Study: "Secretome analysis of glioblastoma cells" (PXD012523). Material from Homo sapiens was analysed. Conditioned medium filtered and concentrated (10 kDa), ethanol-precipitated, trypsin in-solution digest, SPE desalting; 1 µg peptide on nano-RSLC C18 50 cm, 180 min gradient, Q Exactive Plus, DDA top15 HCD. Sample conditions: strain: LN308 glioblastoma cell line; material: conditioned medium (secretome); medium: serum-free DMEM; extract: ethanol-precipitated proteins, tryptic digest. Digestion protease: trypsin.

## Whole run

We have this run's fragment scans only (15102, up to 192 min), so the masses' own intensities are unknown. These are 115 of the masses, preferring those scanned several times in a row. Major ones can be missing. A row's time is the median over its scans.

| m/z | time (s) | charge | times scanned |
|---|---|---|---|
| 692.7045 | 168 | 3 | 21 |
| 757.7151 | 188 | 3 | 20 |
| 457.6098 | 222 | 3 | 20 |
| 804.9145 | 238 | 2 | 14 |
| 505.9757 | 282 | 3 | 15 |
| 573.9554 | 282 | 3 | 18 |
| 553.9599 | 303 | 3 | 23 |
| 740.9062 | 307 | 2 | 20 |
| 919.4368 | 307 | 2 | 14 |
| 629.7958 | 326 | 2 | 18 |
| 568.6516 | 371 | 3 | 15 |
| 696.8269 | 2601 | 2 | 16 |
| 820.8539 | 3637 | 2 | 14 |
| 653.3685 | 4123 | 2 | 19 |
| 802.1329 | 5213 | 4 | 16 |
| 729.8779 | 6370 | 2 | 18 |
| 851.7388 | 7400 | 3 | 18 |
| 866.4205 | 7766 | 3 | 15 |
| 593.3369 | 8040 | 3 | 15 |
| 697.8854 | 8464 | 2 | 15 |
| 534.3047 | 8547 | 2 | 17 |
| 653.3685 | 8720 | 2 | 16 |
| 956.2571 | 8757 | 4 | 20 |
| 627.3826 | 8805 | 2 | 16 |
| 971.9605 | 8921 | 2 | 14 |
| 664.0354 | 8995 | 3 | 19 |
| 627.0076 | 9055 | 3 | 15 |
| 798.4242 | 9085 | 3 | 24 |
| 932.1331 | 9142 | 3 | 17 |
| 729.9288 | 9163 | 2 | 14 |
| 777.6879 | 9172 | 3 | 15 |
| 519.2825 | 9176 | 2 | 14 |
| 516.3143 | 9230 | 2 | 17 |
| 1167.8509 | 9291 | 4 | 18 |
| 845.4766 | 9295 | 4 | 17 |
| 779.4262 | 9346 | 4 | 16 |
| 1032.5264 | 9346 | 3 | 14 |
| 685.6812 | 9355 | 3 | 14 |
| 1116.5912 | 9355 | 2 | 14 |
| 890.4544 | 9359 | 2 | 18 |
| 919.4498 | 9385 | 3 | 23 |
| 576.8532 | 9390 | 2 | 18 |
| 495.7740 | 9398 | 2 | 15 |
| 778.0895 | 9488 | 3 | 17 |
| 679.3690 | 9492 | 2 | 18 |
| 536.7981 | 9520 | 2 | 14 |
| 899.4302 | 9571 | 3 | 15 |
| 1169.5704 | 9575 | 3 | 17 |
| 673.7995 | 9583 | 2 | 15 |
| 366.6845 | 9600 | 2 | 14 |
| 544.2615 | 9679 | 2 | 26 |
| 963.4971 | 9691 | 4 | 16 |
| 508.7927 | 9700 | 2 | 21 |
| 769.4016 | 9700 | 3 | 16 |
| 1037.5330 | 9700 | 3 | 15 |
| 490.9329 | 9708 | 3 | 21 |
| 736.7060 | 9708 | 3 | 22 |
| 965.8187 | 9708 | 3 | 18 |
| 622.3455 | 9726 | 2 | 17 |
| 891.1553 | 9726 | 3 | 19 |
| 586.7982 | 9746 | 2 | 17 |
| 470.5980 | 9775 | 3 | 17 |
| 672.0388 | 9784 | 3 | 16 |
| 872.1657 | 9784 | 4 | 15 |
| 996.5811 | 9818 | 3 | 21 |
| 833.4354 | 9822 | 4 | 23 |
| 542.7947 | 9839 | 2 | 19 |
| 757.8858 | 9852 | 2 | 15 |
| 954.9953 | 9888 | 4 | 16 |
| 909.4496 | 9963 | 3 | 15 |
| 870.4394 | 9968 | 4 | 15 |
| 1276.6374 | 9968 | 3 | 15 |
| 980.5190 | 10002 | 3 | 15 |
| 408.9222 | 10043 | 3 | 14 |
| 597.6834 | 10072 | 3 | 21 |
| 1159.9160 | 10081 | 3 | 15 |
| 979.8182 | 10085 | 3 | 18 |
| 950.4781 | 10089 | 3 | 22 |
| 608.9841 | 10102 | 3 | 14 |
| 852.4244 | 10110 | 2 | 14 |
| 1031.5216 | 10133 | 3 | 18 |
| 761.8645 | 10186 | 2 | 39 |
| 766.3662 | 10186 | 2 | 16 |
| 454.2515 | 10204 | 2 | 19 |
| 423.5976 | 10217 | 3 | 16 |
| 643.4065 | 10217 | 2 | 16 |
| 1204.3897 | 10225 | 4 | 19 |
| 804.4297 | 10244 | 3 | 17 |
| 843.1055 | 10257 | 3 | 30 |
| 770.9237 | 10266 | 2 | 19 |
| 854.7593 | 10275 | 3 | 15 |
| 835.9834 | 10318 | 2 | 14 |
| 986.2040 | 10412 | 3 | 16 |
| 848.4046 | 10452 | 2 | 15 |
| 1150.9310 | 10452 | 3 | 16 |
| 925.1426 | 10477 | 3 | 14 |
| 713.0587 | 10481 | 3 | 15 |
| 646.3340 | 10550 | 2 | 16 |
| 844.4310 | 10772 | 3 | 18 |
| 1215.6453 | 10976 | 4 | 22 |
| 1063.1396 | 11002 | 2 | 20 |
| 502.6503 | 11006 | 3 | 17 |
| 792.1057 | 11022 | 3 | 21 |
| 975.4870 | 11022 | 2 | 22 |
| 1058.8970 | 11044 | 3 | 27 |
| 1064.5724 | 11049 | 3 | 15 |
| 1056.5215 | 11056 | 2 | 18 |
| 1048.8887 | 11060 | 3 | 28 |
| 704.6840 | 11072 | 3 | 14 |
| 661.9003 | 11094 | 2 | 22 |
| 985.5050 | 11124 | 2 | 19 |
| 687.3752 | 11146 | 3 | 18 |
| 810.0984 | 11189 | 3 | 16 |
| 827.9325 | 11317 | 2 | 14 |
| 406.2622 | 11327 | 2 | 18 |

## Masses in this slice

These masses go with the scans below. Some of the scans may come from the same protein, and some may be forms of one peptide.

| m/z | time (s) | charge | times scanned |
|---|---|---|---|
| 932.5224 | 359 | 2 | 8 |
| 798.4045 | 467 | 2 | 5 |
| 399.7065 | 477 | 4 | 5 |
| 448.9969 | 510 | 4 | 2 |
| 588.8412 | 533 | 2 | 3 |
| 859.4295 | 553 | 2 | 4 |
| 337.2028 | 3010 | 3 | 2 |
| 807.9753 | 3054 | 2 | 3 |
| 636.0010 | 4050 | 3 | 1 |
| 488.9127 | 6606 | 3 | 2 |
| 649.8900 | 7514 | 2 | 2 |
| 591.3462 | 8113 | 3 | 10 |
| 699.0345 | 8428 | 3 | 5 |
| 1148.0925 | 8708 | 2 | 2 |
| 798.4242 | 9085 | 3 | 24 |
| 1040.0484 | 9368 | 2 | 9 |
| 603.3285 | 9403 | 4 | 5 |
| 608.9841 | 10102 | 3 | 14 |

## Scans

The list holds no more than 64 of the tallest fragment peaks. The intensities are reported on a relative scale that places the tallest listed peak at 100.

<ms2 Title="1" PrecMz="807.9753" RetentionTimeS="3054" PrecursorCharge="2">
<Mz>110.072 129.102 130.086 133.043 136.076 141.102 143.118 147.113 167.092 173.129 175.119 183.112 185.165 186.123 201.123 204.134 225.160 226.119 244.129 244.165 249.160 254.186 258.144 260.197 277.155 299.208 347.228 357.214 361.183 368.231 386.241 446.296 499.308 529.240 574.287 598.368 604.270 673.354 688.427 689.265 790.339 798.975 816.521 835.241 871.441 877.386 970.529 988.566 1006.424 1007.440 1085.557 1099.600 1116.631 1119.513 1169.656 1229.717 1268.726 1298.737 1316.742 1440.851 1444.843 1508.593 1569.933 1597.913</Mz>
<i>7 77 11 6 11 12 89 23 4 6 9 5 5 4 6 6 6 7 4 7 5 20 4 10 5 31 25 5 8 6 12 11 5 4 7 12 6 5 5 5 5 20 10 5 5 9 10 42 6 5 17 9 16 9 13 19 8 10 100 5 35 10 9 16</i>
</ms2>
Assignment: (cam)-LKSLQGDKLEVSLK (confidence 70%); LK(cam)SLQGDKLEVSLK (confidence 15%); anything else (confidence 15%)
Localization is not certain.
Peak annotations (top candidate): 1316.74 (y12), 143.12 (a1), 129.10 (y1-H2O), 988.57 (y9), 1444.84 (y13), 299.21 (b2), 347.23 (y3), 147.11 (y1), 798.98 (precursor-H2O(2+)), 1229.72 (y11), 1116.63 (y10), 1169.66 (b10), 386.24 (b3), 446.30 (y4), 130.09 (y1-NH3), 816.52 (y7), 1298.74 (y12-H2O), 260.20 (y2), 1099.60 (y10-NH3), 1268.73 (b11), 368.23 (b3-H2O), 173.13 (int. SL-CO), 201.12 (int. SL), 357.21 (int. DKL), 688.43 (y6), 183.11 (int. SL-H2O), 244.13 (int. DK)

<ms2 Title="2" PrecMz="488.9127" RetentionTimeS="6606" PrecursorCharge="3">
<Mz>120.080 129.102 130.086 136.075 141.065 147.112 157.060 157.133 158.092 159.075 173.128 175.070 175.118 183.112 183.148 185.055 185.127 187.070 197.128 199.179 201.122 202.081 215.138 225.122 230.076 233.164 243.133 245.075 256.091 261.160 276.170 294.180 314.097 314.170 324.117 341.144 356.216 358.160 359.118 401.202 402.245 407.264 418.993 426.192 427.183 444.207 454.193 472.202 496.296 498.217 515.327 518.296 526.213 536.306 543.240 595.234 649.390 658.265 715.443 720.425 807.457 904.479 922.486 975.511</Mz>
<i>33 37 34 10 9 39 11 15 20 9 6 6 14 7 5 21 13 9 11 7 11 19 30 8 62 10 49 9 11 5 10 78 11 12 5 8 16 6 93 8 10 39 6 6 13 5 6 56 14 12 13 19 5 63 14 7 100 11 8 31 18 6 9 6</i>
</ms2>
Assignment: (cam)-GDELADSALEIFK (confidence 75%); anything else (confidence 25%)
Peak annotations: 649.39 (y5), 359.12 (b3), 294.18 (y2), 536.31 (y4), 230.08 (b2), 472.20 (b4), 243.13 (int. EL), 407.26 (y3), 147.11 (y1), 129.10 (y1-H2O), 130.09 (y1-NH3), 120.08 (immonium F), 720.43 (y6), 215.14 (int. EL-CO), 518.30 (y4-H2O), 202.08 (a2), 807.46 (y7), 356.22 (int. LEI), 157.13 (int. LA-CO), 543.24 (b5), 185.13 (int. LA), 314.17 (int. ELA), 658.27 (b6), 276.17 (y2-H2O), 233.16 (int. IF-CO), 245.08 (int. DE), 141.07 (int. SA-H2O), 187.07 (int. AD), 159.08 (int. SA), 922.49 (y8), 225.12 (int. EL-H2O), 401.20 (int. SALE), 904.48 (y8-H2O), 358.16 (int. DEL), 454.19 (b4-H2O), 975.51 (y9-H2O), 261.16 (int. IF), 444.21 (a4)

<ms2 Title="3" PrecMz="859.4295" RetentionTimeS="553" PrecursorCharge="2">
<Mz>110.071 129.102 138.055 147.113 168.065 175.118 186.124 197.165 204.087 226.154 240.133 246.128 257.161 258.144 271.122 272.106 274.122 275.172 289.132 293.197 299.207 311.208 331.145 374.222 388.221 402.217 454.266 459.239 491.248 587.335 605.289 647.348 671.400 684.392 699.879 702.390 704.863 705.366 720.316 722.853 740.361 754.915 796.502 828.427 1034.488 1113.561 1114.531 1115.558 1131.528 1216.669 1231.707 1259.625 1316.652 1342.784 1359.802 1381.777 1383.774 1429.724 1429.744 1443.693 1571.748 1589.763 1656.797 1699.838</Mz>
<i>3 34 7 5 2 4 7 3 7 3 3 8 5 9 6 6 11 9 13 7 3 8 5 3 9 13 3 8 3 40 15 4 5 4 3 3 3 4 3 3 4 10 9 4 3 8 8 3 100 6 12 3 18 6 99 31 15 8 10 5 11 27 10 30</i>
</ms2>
Assignment: KC(cam)IGKPGGSLDNSEQK (confidence 99%)
Peak annotations: 1131.53 (y11), 587.34 (b5), 129.10 (y1-H2O), 1589.76 (y15), 1316.65 (y13), 605.29 (y5), 402.22 (b3), 289.13 (b2), 1571.75 (b15), 274.12 (int. C(cam)I), 275.17 (y2), 258.14 (y2-NH3), 1113.56 (b11), 1429.72 (y14), 459.24 (b4), 246.13 (int. C(cam)I-CO), 186.12 (int. GK), 271.12 (b2-H2O), 272.11 (b2-NH3), 147.11 (y1), 1443.69 (b14), 257.16 (y2-H2O), 331.15 (int. C(cam)IG), 684.39 (b6), 491.25 (y4), 299.21 (int. IGK), 226.15 (int. KP), 1259.63 (y12), 374.22 (a3), 720.32 (y6)

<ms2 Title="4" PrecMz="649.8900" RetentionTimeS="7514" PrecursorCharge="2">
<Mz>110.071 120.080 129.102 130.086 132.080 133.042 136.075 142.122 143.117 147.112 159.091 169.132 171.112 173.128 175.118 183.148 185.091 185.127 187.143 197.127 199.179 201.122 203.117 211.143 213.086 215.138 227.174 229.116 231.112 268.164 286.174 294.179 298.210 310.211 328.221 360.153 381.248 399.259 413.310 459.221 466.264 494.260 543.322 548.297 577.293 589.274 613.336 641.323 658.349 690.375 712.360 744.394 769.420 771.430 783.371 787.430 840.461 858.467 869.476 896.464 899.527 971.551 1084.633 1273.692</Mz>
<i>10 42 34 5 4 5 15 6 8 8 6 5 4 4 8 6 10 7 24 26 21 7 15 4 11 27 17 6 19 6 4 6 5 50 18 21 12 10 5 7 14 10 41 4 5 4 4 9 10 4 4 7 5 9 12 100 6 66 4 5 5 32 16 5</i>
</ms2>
Assignment: LTLLAPLN(-nh3)SVFK (confidence 40%); anything else (confidence 60%)
Peak annotations: 787.43 (y7), 858.47 (y8), 310.21 (b3-H2O), 120.08 (immonium F), 129.10 (y1-H2O), 971.55 (y9), 215.14 (b2), 197.13 (b2-H2O), 187.14 (a2), 199.18 (int. LL-CO), 328.22 (b3), 227.17 (int. LL), 1084.63 (y10), 494.26 (int. PLN(-nh3)SV), 399.26 (int. TLLA), 641.32 (int. PLN(-nh3)SVF), 147.11 (y1), 185.13 (int. LA), 294.18 (y2), 183.15 (int. PL-CO), 840.46 (y8-H2O), 577.29 (y5), 130.09 (y1-NH3), 769.42 (y7-H2O), 298.21 (int. LLA), 690.38 (y6), 211.14 (int. PL)

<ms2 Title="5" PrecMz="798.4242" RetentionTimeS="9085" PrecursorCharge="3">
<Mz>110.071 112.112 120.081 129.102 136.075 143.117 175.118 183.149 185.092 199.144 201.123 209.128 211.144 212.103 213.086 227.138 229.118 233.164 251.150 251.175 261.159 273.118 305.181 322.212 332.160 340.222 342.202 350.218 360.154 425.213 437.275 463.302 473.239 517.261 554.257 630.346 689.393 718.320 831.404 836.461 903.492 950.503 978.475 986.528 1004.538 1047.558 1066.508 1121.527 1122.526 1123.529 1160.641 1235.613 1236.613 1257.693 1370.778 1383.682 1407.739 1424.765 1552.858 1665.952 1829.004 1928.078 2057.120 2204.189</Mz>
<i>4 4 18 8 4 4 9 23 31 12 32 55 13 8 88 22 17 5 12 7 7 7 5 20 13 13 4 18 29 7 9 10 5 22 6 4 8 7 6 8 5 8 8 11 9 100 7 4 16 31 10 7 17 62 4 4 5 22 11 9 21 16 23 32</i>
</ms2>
Assignment: DILATN(-nh3)GVIHYIDELLIPDSAK (confidence 30%); anything else (confidence 70%)
Peak annotations: 201.12 (a2), 517.26 (y5), 229.12 (b2), 129.10 (y1-H2O), 305.18 (y3), 110.07 (immonium H), 136.08 (immonium Y), 342.20 (b3), 630.35 (y6)

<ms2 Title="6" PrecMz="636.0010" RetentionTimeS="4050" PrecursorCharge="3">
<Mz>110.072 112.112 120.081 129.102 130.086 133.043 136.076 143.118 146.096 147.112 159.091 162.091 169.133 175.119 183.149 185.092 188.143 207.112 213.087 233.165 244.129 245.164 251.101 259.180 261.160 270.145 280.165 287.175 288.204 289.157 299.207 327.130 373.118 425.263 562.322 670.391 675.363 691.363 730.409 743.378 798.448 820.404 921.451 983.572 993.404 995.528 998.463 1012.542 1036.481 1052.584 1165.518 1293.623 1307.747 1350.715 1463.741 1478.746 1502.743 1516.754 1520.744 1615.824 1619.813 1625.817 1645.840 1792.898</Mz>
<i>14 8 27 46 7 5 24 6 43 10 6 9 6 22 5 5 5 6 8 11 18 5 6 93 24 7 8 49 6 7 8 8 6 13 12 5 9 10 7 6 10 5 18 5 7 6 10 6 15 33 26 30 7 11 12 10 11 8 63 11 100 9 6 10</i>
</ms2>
Assignment: (+26)-IFVGGIKEDTEEHHLR (confidence 45%); (+26)-LFVGGIKEDTEEHHLR (confidence 45%); anything else (confidence 10%)
These differ only by I and L, which have the same mass.
Peak annotations (top candidate): 1619.81 (y14), 259.18 (a2), 1520.74 (y13), 287.18 (b2), 1293.62 (y10), 120.08 (immonium F), 1165.52 (y9), 175.12 (y1), 921.45 (y7), 1036.48 (y8), 110.07 (immonium H), 425.26 (y3), 1463.74 (y12), 562.32 (y4), 1502.74 (y13-H2O), 691.36 (y5), 112.11 (a1), 299.21 (int. GIK), 288.20 (y2), 820.40 (y6)

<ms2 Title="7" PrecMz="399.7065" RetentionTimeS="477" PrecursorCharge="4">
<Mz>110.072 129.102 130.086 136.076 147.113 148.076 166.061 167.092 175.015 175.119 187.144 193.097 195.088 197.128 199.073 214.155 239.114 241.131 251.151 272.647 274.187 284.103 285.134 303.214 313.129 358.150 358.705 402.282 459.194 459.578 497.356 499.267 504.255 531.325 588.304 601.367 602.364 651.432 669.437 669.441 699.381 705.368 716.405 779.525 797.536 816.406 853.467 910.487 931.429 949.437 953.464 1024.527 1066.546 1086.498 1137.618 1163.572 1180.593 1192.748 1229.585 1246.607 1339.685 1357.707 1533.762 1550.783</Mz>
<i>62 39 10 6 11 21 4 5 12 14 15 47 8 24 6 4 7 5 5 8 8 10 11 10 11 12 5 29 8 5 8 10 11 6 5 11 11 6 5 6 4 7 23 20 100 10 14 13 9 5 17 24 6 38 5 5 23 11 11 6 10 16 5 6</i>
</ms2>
Assignment: (cam)-YHTINGHNAEVRK (confidence 65%); YH(cam)TINGHNAEVRK (confidence 10%); anything else (confidence 25%)
Localization is not certain.
Peak annotations (top candidate): 110.07 (immonium H), 193.10 (a1), 129.10 (y1-H2O), 402.28 (y3), 1024.53 (y9), 716.41 (y6), 1357.71 (y12-H2O), 853.47 (y7), 910.49 (y8), 358.15 (b2), 602.36 (y5), 147.11 (y1), 504.26 (y9-NH3(2+)), 303.21 (y2), 130.09 (y1-NH3), 459.19 (b3), 136.08 (immonium Y), 531.33 (y4), 1137.62 (y10), 358.71 (y6(2+)), 699.38 (y6-NH3)

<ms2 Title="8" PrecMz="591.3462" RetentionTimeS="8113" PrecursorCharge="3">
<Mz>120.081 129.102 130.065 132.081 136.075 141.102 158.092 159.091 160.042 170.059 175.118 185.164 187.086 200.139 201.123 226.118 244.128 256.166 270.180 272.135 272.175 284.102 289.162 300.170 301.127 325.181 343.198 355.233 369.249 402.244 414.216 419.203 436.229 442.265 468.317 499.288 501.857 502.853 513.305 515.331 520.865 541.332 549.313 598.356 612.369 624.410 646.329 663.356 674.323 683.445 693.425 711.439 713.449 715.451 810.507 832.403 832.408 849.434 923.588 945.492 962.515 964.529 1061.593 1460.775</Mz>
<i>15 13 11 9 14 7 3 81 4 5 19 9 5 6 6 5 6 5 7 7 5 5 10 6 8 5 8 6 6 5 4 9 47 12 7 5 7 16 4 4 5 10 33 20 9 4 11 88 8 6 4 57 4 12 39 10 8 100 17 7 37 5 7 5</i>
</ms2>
Assignment: DKVVVGIVLWNIFNR (confidence 99%)
Peak annotations: 849.43 (y6), 663.36 (y5), 159.09 (immonium W), 711.44 (b7), 436.23 (y3), 810.51 (b8), 962.52 (y7), 549.31 (y4), 598.36 (b6), 175.12 (y1), 923.59 (b9), 120.08 (immonium F), 442.27 (b4), 646.33 (y5-NH3), 289.16 (y2), 541.33 (b5), 419.20 (y3-NH3), 301.13 (int. WN), 343.20 (b3), 832.41 (y6-NH3), 945.49 (y7-NH3), 270.18 (int. VGI), 1061.59 (y8), 272.14 (y2-NH3), 300.17 (int. LW), 355.23 (int. VVVG), 369.25 (int. VVGI), 683.45 (a7), 244.13 (b2), 256.17 (int. VVG), 272.18 (int. LW-CO), 226.12 (b2-H2O), 693.43 (b7-H2O), 158.09 (y1-NH3)

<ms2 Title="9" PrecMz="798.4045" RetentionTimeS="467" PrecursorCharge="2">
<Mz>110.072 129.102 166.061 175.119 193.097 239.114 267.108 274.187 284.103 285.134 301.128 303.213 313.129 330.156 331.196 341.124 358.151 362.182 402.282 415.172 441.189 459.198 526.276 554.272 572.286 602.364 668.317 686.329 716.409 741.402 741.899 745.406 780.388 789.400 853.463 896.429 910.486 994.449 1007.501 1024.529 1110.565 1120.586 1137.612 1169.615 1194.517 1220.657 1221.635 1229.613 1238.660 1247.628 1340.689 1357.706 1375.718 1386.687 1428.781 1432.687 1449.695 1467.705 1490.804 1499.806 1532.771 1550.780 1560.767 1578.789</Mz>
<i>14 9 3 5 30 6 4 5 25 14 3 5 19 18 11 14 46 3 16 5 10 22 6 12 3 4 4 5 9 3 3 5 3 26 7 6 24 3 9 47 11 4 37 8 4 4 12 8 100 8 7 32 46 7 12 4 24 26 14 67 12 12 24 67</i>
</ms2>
Assignment: (cam)-YHTINGHNAEVRK (confidence 75%); YH(cam)TINGHNAEVRK (confidence 5%); anything else (confidence 20%)
Localization is not certain.
Peak annotations (top candidate): 1238.66 (y11), 1024.53 (y9), 358.15 (b2), 1375.72 (y12), 1137.61 (y10), 1357.71 (y12-H2O), 193.10 (a1), 789.40 (precursor-H2O(2+)), 1449.70 (b12), 910.49 (y8), 459.20 (b3), 330.16 (a2), 402.28 (y3), 110.07 (immonium H), 1221.64 (y11-NH3), 554.27 (b4-H2O), 441.19 (b3-H2O), 1007.50 (y9-NH3), 129.10 (y1-H2O), 716.41 (y6), 853.46 (y7), 239.11 (int. HT), 686.33 (b5), 303.21 (y2), 602.36 (y5), 1220.66 (y11-H2O), 1120.59 (y10-NH3), 668.32 (b5-H2O), 1194.52 (b10), 994.45 (b8), 572.29 (b4)

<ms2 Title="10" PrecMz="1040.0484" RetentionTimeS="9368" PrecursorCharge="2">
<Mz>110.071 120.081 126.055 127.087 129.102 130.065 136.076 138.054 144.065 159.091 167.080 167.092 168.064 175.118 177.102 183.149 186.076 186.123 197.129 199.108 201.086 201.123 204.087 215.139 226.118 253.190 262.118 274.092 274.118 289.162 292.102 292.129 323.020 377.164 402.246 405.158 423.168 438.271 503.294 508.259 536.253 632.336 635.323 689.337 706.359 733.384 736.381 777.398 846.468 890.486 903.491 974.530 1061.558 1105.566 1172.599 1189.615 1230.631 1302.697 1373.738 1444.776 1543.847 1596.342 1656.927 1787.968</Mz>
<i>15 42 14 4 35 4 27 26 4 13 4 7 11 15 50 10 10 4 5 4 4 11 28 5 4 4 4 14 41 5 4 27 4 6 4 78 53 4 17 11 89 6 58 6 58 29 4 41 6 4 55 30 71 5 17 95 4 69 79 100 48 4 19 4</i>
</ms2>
Assignment: (cam)-FSMLVAAIQSAGLTETLNR (confidence 75%); anything else (confidence 25%)
Peak annotations: 1444.78 (y14), 1189.62 (y11), 536.25 (b4), 1373.74 (y13), 405.16 (b3-H2O), 1061.56 (y10), 1302.70 (y12), 635.32 (b5), 706.36 (b6), 903.49 (y8), 423.17 (b3), 177.10 (a1), 1543.85 (y15), 120.08 (immonium F), 274.12 (b2-H2O), 777.40 (b7), 974.53 (y9), 733.38 (y6), 292.13 (b2), 1656.93 (y16), 503.29 (y4), 1172.60 (y11-NH3), 175.12 (y1), 508.26 (a4), 846.47 (y7), 632.34 (y5), 289.16 (y2), 1105.57 (b10), 215.14 (int. LT), 197.13 (int. LT-H2O), 402.25 (y3), 1787.97 (y17), 890.49 (b8)

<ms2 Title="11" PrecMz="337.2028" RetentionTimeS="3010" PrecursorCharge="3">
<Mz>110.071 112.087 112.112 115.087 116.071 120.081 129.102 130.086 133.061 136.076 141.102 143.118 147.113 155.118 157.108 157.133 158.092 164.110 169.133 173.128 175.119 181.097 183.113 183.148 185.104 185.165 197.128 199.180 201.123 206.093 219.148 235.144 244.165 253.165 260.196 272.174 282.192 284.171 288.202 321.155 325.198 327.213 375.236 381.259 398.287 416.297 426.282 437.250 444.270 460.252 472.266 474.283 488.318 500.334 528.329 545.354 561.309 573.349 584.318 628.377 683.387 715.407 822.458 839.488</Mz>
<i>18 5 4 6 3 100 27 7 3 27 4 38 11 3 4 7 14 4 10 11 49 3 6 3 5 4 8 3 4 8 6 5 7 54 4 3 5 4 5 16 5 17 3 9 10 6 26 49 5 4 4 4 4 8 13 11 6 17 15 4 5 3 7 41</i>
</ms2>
Assignment: (cam)-LRVFVYR (confidence 75%); anything else (confidence 25%)
Peak annotations: 120.08 (immonium F), 437.25 (y3), 175.12 (y1), 839.49 (y6), 143.12 (a1), 136.08 (immonium Y), 426.28 (b3), 573.35 (b4), 327.21 (b2), 321.16 (y2-NH3), 584.32 (y4), 158.09 (y1-NH3), 545.35 (a4), 398.29 (a3), 822.46 (y6-NH3), 112.09 (immonium R-NH3), 683.39 (y5), 164.11 (b2(2+)), 157.11 (y1-H2O)

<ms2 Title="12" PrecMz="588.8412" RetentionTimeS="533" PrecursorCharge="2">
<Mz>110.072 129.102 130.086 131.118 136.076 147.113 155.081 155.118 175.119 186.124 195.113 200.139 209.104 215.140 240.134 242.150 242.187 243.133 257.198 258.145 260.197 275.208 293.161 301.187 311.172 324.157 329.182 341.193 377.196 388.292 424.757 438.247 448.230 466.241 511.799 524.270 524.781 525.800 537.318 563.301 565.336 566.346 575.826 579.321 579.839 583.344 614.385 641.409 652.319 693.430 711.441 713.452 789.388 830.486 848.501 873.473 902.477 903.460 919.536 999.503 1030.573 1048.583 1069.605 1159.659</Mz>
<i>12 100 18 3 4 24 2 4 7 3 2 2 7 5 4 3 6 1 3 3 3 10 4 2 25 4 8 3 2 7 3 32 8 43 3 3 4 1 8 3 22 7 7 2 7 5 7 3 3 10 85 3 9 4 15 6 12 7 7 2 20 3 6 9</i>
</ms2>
Assignment: (ac)-SKAHPPELKK (confidence 99%)
Peak annotations: 129.10 (y1-H2O), 711.44 (y6), 466.24 (b4), 438.25 (a4), 311.17 (b3-H2O), 147.11 (y1), 565.34 (int. PPELK), 1030.57 (b9), 130.09 (y1-NH3), 848.50 (y7), 902.48 (b8), 110.07 (immonium H), 275.21 (y2), 693.43 (y6-H2O), 789.39 (b7), 329.18 (b3), 448.23 (b4-H2O), 919.54 (y8), 388.29 (y3), 579.84 (precursor-H2O(2+)), 209.10 (int. AH), 614.39 (y5), 242.19 (int. LK), 215.14 (int. EL-CO), 240.13 (b2-H2O), 830.49 (y7-H2O), 324.16 (int. PPE), 258.15 (b2), 257.20 (y2-H2O), 424.76 (y7(2+)), 563.30 (b5), 200.14 (int. KA), 301.19 (a3), 195.11 (int. PP), 243.13 (int. EL)

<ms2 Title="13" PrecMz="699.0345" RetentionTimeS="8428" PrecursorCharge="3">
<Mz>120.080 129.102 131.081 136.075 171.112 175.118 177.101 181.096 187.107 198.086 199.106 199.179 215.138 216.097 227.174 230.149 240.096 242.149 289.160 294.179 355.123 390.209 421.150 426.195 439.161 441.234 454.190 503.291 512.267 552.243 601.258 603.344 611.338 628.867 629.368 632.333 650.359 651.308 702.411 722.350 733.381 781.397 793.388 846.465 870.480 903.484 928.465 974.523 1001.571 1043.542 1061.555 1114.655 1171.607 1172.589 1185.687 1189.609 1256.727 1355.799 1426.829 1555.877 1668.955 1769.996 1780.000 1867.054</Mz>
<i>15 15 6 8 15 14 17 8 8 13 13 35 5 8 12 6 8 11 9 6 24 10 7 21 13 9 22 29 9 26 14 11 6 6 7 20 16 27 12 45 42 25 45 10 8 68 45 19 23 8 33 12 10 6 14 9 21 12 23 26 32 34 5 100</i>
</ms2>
Assignment: (cam)-FSM(ox)LVAAIQSAGLTETLNR (confidence 75%); anything else (confidence 25%)
Peak annotations: 903.48 (y8), 722.35 (b6), 793.39 (b7), 733.38 (y6), 1061.56 (y10), 503.29 (y4), 651.31 (b5), 552.24 (b4), 632.33 (y5), 974.52 (y9), 177.10 (a1), 120.08 (immonium F), 175.12 (y1), 439.16 (b3), 198.09 (int. SAG-H2O), 242.15 (int. VAA), 846.47 (y7), 1171.61 (y11-H2O), 289.16 (y2), 1189.61 (y11), 216.10 (int. SAG), 1043.54 (y10-H2O), 421.15 (b3-H2O), 1172.59 (y11-NH3)

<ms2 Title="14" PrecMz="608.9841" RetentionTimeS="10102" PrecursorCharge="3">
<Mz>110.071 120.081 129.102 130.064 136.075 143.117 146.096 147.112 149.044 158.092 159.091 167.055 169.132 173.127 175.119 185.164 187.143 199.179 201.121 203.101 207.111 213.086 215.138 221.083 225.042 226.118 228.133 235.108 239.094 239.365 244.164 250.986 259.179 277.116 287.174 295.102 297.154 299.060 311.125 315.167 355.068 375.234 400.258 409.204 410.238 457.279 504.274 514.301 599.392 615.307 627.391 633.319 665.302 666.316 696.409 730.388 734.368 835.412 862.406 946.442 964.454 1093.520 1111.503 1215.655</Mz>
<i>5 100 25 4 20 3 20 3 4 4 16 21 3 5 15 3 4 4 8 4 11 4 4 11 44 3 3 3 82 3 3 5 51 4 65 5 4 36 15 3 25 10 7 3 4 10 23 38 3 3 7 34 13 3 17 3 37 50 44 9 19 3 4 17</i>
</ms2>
Assignment: (+26)-LFIGGLSFETTEESLR (confidence 90%)
Peak annotations: 120.08 (immonium F), 287.17 (b2), 259.18 (a2), 835.41 (y7), 514.30 (b5), 734.37 (y6), 633.32 (y5), 504.27 (y4), 964.45 (y8), 696.41 (b7-H2O), 175.12 (y1), 207.11 (int. SF-CO), 375.23 (y3), 457.28 (b4), 946.44 (y8-H2O), 201.12 (int. LS), 400.26 (b3), 173.13 (int. LS-CO), 158.09 (y1-NH3), 203.10 (int. TT), 277.12 (int. FE), 235.11 (int. SF), 228.13 (int. IGG), 315.17 (int. GGLS), 409.20 (y7-H2O(2+)), 615.31 (y5-H2O), 1093.52 (y9-H2O)

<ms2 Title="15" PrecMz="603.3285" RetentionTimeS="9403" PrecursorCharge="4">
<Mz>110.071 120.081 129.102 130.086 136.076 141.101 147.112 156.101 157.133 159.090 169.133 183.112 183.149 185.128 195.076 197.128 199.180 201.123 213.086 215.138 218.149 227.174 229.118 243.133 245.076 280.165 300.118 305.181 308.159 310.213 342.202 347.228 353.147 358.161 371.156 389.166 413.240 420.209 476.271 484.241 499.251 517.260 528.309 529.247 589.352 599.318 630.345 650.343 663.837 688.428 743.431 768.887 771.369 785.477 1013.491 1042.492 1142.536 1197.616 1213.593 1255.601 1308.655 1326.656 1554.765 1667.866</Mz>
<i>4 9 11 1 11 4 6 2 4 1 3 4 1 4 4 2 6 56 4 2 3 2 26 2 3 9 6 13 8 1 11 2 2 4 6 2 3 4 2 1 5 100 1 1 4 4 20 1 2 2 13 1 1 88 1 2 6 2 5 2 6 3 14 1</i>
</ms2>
Assignment: DILATNGVIHYIDELLIPDSAK (confidence 99%)
Peak annotations: 517.26 (y5), 201.12 (a2), 229.12 (b2), 630.35 (y6), 1554.77 (b14), 743.43 (y7), 305.18 (y3), 129.10 (y1-H2O), 342.20 (b3), 136.08 (immonium Y), 147.11 (y1), 371.16 (int. PDSA), 199.18 (int. IL-CO), 300.12 (int. PDS), 499.25 (y5-H2O), 599.32 (b11(2+)), 420.21 (y4), 213.09 (int. PD), 185.13 (int. LA), 157.13 (int. LA-CO), 110.07 (immonium H), 358.16 (int. IDE), 245.08 (int. DE), 218.15 (y2), 413.24 (b4), 227.17 (int. IL), 243.13 (int. EL), 215.14 (int. EL-CO), 1197.62 (b11), 768.89 (b14-H2O(2+)), 1667.87 (b15), 130.09 (y1-NH3)

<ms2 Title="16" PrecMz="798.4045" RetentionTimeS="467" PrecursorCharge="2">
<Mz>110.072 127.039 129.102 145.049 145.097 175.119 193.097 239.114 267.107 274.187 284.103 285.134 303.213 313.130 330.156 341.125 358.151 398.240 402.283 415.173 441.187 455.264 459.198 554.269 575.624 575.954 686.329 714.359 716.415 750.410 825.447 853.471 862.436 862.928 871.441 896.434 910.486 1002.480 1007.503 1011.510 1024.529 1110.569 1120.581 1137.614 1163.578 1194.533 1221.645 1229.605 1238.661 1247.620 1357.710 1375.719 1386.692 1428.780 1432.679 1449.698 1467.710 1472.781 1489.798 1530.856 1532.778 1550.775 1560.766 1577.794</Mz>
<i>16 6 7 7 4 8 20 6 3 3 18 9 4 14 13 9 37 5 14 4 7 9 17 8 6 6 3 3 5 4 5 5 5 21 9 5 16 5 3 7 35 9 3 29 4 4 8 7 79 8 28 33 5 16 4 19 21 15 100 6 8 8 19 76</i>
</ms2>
Assignment: (cam)-YHTINGHNAEVRK (confidence 80%); anything else (confidence 20%)
Peak annotations: 1238.66 (y11), 358.15 (b2), 1024.53 (y9), 1375.72 (y12), 1137.61 (y10), 1357.71 (y12-H2O), 193.10 (a1), 1449.70 (b12), 459.20 (b3), 910.49 (y8), 110.07 (immonium H), 402.28 (y3), 330.16 (a2), 1221.65 (y11-NH3), 554.27 (b4-H2O), 441.19 (b3-H2O), 129.10 (y1-H2O), 239.11 (int. HT), 853.47 (y7), 1432.68 (b12-NH3), 303.21 (y2), 1194.53 (b10), 1120.58 (y10-NH3), 686.33 (b5), 1007.50 (y9-NH3)

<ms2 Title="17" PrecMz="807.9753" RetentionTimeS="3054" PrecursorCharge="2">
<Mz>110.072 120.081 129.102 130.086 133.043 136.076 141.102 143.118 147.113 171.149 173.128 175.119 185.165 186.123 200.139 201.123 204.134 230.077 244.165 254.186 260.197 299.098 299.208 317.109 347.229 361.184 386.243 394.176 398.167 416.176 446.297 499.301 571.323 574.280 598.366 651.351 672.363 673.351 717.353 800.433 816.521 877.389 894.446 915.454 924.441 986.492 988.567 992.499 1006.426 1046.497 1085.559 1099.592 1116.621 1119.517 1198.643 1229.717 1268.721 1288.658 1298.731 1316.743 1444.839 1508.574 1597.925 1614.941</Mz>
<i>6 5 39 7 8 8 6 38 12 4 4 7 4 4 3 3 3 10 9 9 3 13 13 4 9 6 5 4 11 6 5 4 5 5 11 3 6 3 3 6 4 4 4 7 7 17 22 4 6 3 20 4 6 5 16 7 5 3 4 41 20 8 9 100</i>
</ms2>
Assignment: (cam)-LKSLQGDKLEVSLK (confidence 80%); anything else (confidence 20%)
Peak annotations: 1614.94 (precursor), 1316.74 (y12), 129.10 (y1-H2O), 143.12 (a1), 988.57 (y9), 1444.84 (y13), 299.21 (b2), 147.11 (y1), 347.23 (y3), 130.09 (y1-NH3), 1229.72 (y11), 1116.62 (y10), 1268.72 (b11), 446.30 (y4), 386.24 (b3), 816.52 (y7), 1099.59 (y10-NH3), 1298.73 (y12-H2O), 260.20 (y2)

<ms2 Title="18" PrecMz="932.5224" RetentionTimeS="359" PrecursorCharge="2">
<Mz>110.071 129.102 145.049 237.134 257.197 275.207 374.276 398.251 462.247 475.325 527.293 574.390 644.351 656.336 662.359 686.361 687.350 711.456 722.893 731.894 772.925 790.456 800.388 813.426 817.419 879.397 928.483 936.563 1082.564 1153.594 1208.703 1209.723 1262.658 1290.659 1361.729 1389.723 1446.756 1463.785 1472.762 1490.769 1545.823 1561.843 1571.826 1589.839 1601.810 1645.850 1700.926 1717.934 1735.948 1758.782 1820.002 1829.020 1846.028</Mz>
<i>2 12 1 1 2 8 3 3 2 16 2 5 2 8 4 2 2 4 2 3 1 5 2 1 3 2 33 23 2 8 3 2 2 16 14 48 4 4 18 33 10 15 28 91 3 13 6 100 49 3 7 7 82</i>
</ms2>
Assignment: AVAREESGKPGAHVTVKK (confidence 99%)
Peak annotations: 1717.93 (b17), 1589.84 (b16), 1389.72 (b14), 928.48 (b9), 1490.77 (b15), 1571.83 (b16-H2O), 936.56 (y9), 1472.76 (b15-H2O), 475.33 (y4), 1290.66 (b13), 1561.84 (a16), 1361.73 (a14), 129.10 (y1-H2O), 1153.59 (b12), 275.21 (y2), 656.34 (b6), 574.39 (y5), 711.46 (y6), 374.28 (y3), 1208.70 (y12), 398.25 (b4), 257.20 (y2-H2O), 686.36 (b14-H2O(2+)), 800.39 (b8), 462.25 (int. PGAHV), 527.29 (b5), 110.07 (immonium H), 1262.66 (a13), 1082.56 (b11), 237.13 (int. HV)

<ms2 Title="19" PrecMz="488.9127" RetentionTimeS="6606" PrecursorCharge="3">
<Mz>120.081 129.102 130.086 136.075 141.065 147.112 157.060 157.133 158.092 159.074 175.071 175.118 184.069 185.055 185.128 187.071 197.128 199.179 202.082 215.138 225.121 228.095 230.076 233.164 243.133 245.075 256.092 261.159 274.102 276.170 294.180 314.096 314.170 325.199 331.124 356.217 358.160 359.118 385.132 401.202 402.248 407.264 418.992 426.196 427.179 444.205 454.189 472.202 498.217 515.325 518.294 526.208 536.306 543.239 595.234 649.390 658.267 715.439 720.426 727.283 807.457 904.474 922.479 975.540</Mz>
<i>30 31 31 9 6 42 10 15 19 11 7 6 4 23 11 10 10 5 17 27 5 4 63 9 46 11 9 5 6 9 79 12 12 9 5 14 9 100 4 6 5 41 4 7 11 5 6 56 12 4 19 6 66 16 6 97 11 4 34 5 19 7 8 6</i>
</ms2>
Assignment: (cam)-GDELADSALEIFK (confidence 75%); anything else (confidence 25%)
Peak annotations: 359.12 (b3), 649.39 (y5), 294.18 (y2), 536.31 (y4), 230.08 (b2), 472.20 (b4), 243.13 (int. EL), 147.11 (y1), 407.26 (y3), 720.43 (y6), 130.09 (y1-NH3), 129.10 (y1-H2O), 120.08 (immonium F), 215.14 (int. EL-CO), 807.46 (y7), 518.29 (y4-H2O), 202.08 (a2), 543.24 (b5), 157.13 (int. LA-CO), 356.22 (int. LEI), 314.17 (int. ELA), 185.13 (int. LA), 658.27 (b6), 159.07 (int. SA), 245.08 (int. DE), 187.07 (int. AD), 276.17 (y2-H2O), 358.16 (int. DEL), 256.09 (int. ADS-H2O), 325.20 (y5(2+)), 233.16 (int. IF-CO), 922.48 (y8), 904.47 (y8-H2O), 454.19 (b4-H2O), 141.07 (int. SA-H2O), 274.10 (int. ADS), 401.20 (int. SALE), 331.12 (a3), 727.28 (b7-H2O), 261.16 (int. IF), 444.21 (a4), 225.12 (int. EL-H2O)

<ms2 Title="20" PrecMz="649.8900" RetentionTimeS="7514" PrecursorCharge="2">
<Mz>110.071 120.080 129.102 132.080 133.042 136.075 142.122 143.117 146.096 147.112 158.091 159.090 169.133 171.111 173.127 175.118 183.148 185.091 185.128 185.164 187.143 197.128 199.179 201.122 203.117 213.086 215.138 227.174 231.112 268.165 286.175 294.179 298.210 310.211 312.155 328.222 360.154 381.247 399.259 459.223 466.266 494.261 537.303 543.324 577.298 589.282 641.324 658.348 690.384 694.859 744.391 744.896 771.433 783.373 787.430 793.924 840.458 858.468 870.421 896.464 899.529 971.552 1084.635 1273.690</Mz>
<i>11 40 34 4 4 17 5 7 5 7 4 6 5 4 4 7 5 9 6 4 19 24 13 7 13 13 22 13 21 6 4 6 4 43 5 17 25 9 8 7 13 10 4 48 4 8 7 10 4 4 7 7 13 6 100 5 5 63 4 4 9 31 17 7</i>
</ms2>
Assignment: LTLLAPLN(-nh3)SVFK (confidence 40%); anything else (confidence 60%)
Peak annotations: 787.43 (y7), 858.47 (y8), 310.21 (b3-H2O), 120.08 (immonium F), 129.10 (y1-H2O), 971.55 (y9), 197.13 (b2-H2O), 215.14 (b2), 187.14 (a2), 328.22 (b3), 1084.64 (y10), 227.17 (int. LL), 199.18 (int. LL-CO), 494.26 (int. PLN(-nh3)SV), 399.26 (int. TLLA), 147.11 (y1), 641.32 (int. PLN(-nh3)SVF), 185.13 (int. LA), 294.18 (y2), 840.46 (y8-H2O), 577.30 (y5), 690.38 (y6), 298.21 (int. LLA)

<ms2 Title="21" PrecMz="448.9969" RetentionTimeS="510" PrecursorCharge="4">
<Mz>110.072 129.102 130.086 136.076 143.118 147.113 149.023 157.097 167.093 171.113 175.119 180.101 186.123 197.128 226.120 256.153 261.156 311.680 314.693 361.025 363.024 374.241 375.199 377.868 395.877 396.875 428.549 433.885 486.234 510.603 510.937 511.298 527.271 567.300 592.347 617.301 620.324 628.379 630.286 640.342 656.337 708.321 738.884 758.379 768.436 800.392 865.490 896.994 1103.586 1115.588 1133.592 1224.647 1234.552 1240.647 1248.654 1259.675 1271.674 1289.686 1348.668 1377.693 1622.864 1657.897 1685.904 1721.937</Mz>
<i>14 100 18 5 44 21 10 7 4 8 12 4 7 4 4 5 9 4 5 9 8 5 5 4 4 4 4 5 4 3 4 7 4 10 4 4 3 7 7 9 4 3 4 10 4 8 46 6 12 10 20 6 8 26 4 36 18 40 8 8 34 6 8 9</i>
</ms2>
Assignment: AVAREESGKPGAH(cam)VTVK (confidence 35%); anything else (confidence 65%)
Peak annotations: 129.10 (y1-H2O), 865.49 (y8), 143.12 (a2), 1622.86 (y15), 147.11 (y1), 130.09 (y1-NH3), 110.07 (immonium H), 1721.94 (y16), 171.11 (b2), 800.39 (b8), 896.99 (precursor(2+)), 768.44 (y7), 656.34 (b6), 226.12 (int. PGA), 486.23 (int. AREE)

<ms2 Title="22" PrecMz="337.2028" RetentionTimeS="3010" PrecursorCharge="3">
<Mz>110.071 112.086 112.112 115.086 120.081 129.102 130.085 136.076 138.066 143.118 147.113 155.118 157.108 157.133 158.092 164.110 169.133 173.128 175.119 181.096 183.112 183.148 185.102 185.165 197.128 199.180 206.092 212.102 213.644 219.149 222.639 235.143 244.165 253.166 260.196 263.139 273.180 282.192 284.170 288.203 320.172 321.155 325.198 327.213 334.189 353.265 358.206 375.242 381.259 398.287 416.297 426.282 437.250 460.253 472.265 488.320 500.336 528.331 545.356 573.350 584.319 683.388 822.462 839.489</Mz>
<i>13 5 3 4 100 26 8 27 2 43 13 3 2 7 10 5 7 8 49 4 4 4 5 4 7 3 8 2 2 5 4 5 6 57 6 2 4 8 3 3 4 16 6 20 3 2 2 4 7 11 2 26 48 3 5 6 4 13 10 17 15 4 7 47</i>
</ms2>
Assignment: (cam)-LRVFVYR (confidence 80%); anything else (confidence 20%)
Peak annotations: 120.08 (immonium F), 175.12 (y1), 437.25 (y3), 839.49 (y6), 143.12 (a1), 136.08 (immonium Y), 426.28 (b3), 327.21 (b2), 573.35 (b4), 321.16 (y2-NH3), 584.32 (y4), 398.29 (a3), 545.36 (a4), 158.09 (y1-NH3), 822.46 (y6-NH3), 235.14 (int. VY-CO), 164.11 (b2(2+)), 112.09 (immonium R-NH3), 683.39 (y5), 320.17 (y2-H2O), 157.11 (y1-H2O), 263.14 (int. VY), 213.64 (b3(2+))

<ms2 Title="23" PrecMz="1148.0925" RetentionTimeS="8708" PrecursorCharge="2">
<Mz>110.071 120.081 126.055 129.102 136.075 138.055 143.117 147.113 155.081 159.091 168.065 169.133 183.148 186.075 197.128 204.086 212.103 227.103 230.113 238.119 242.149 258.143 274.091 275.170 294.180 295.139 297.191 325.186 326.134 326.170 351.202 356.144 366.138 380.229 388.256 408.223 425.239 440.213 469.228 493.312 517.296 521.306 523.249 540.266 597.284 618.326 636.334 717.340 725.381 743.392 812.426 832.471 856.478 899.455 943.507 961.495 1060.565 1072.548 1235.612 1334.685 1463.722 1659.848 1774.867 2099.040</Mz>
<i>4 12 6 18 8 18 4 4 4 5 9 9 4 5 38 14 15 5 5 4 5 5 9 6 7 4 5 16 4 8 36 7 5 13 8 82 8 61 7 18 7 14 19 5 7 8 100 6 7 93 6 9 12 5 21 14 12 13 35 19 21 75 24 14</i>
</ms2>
Assignment: (+26)-LGPGGLDPVEVYESLPEELQK (confidence 90%)
Peak annotations: 636.33 (b7), 743.39 (y6), 408.22 (b5), 1659.85 (y14), 440.21 (int. PGGLD), 197.13 (b2), 351.20 (b4), 1235.61 (y10), 1774.87 (y15), 1463.72 (y12), 943.51 (y8), 1334.69 (y11), 493.31 (a6), 129.10 (y1-H2O), 325.19 (int. PGGL), 212.10 (int. GPG), 2099.04 (y19), 521.31 (b6), 961.50 (b10), 1072.55 (y9), 380.23 (a5), 1060.57 (b11), 856.48 (y7), 169.13 (a2), 425.24 (int. LDPV), 618.33 (b7-H2O), 388.26 (y3), 136.08 (immonium Y), 326.17 (int. LDP), 597.28 (int. PEELQ), 356.14 (int. PEE), 517.30 (y4), 294.18 (b3), 725.38 (y6-H2O), 469.23 (int. LPEE), 717.34 (int. PVEVYE), 275.17 (y2), 242.15 (int. LQ), 258.14 (y2-NH3), 227.10 (int. PE), 147.11 (y1), 155.08 (int. GP)

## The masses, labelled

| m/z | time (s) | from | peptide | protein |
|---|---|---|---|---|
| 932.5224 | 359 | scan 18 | AVAREESGKPGAHVTVKK | HNRNPA2B1 |
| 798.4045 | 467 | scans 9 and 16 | (cam)-YHTINGHNAEVRK (uncertain) | HNRNPA2B1, if the peptide is right |
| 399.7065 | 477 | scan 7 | (cam)-YHTINGHNAEVRK (uncertain) | HNRNPA2B1, if the peptide is right |
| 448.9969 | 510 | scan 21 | AVAREESGKPGAH(cam)VTVK (only a guess) | HNRNPA2B1, if the peptide is right |
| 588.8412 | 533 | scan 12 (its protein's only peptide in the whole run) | (ac)-SKAHPPELKK | SNRPGP15 (or a close relative) (rests on one peptide) |
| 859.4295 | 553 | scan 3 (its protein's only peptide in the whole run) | KC(cam)IGKPGGSLDNSEQK | TIMM13 (rests on one peptide) |
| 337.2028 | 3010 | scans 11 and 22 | (cam)-LRVFVYR (uncertain) | TGFBI (or a close relative), if the peptide is right |
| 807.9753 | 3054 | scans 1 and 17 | (cam)-LKSLQGDKLEVSLK (uncertain) | TGFBI, if the peptide is right |
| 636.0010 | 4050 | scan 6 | (+26)-IFVGGIKEDTEEHHLR (I or L uncertain) | HNRNPA2B1 (or a close relative) |
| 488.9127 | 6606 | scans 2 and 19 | (cam)-GDELADSALEIFK (uncertain) | TGFBI, if the peptide is right |
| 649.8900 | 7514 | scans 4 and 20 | LTLLAPLN(-nh3)SVFK (only a guess) | TGFBI, if the peptide is right |
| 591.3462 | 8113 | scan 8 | DKVVVGIVLWNIFNR | AIFM1 |
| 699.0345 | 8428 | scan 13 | (cam)-FSM(ox)LVAAIQSAGLTETLNR (uncertain) | TGFBI, if the peptide is right |
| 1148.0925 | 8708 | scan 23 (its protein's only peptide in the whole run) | (+26)-LGPGGLDPVEVYESLPEELQK | CDC37 (rests on one peptide) |
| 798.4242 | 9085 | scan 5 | DILATN(-nh3)GVIHYIDELLIPDSAK (only a guess) | TGFBI, if the peptide is right |
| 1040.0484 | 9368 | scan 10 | (cam)-FSMLVAAIQSAGLTETLNR (uncertain) | TGFBI, if the peptide is right |
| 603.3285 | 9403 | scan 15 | DILATNGVIHYIDELLIPDSAK | TGFBI |
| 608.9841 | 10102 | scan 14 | (+26)-LFIGGLSFETTEESLR | HNRNPA2B1 |

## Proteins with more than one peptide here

- Scans 1 and 15: 2 peptides of Transforming growth factor-beta-induced protein ig-h3 (TGFBI, Q15582). These scans cover residues 356-377 and 589-602 of its 683 residues. Scans 2, 4, 5, 10, 11, 13, 17, 19, 20 and 22 may belong here too.
- Scans 6, 9, 14 and 18: 4 peptides of Heterogeneous nuclear ribonucleoproteins A2/B1 (HNRNPA2B1, P22626). These scans cover residues 23-38, 96-129 and 174-186 of its 353 residues. 1 of the peptides could also come from a close relative. Scans 7, 16 and 21 may belong here too.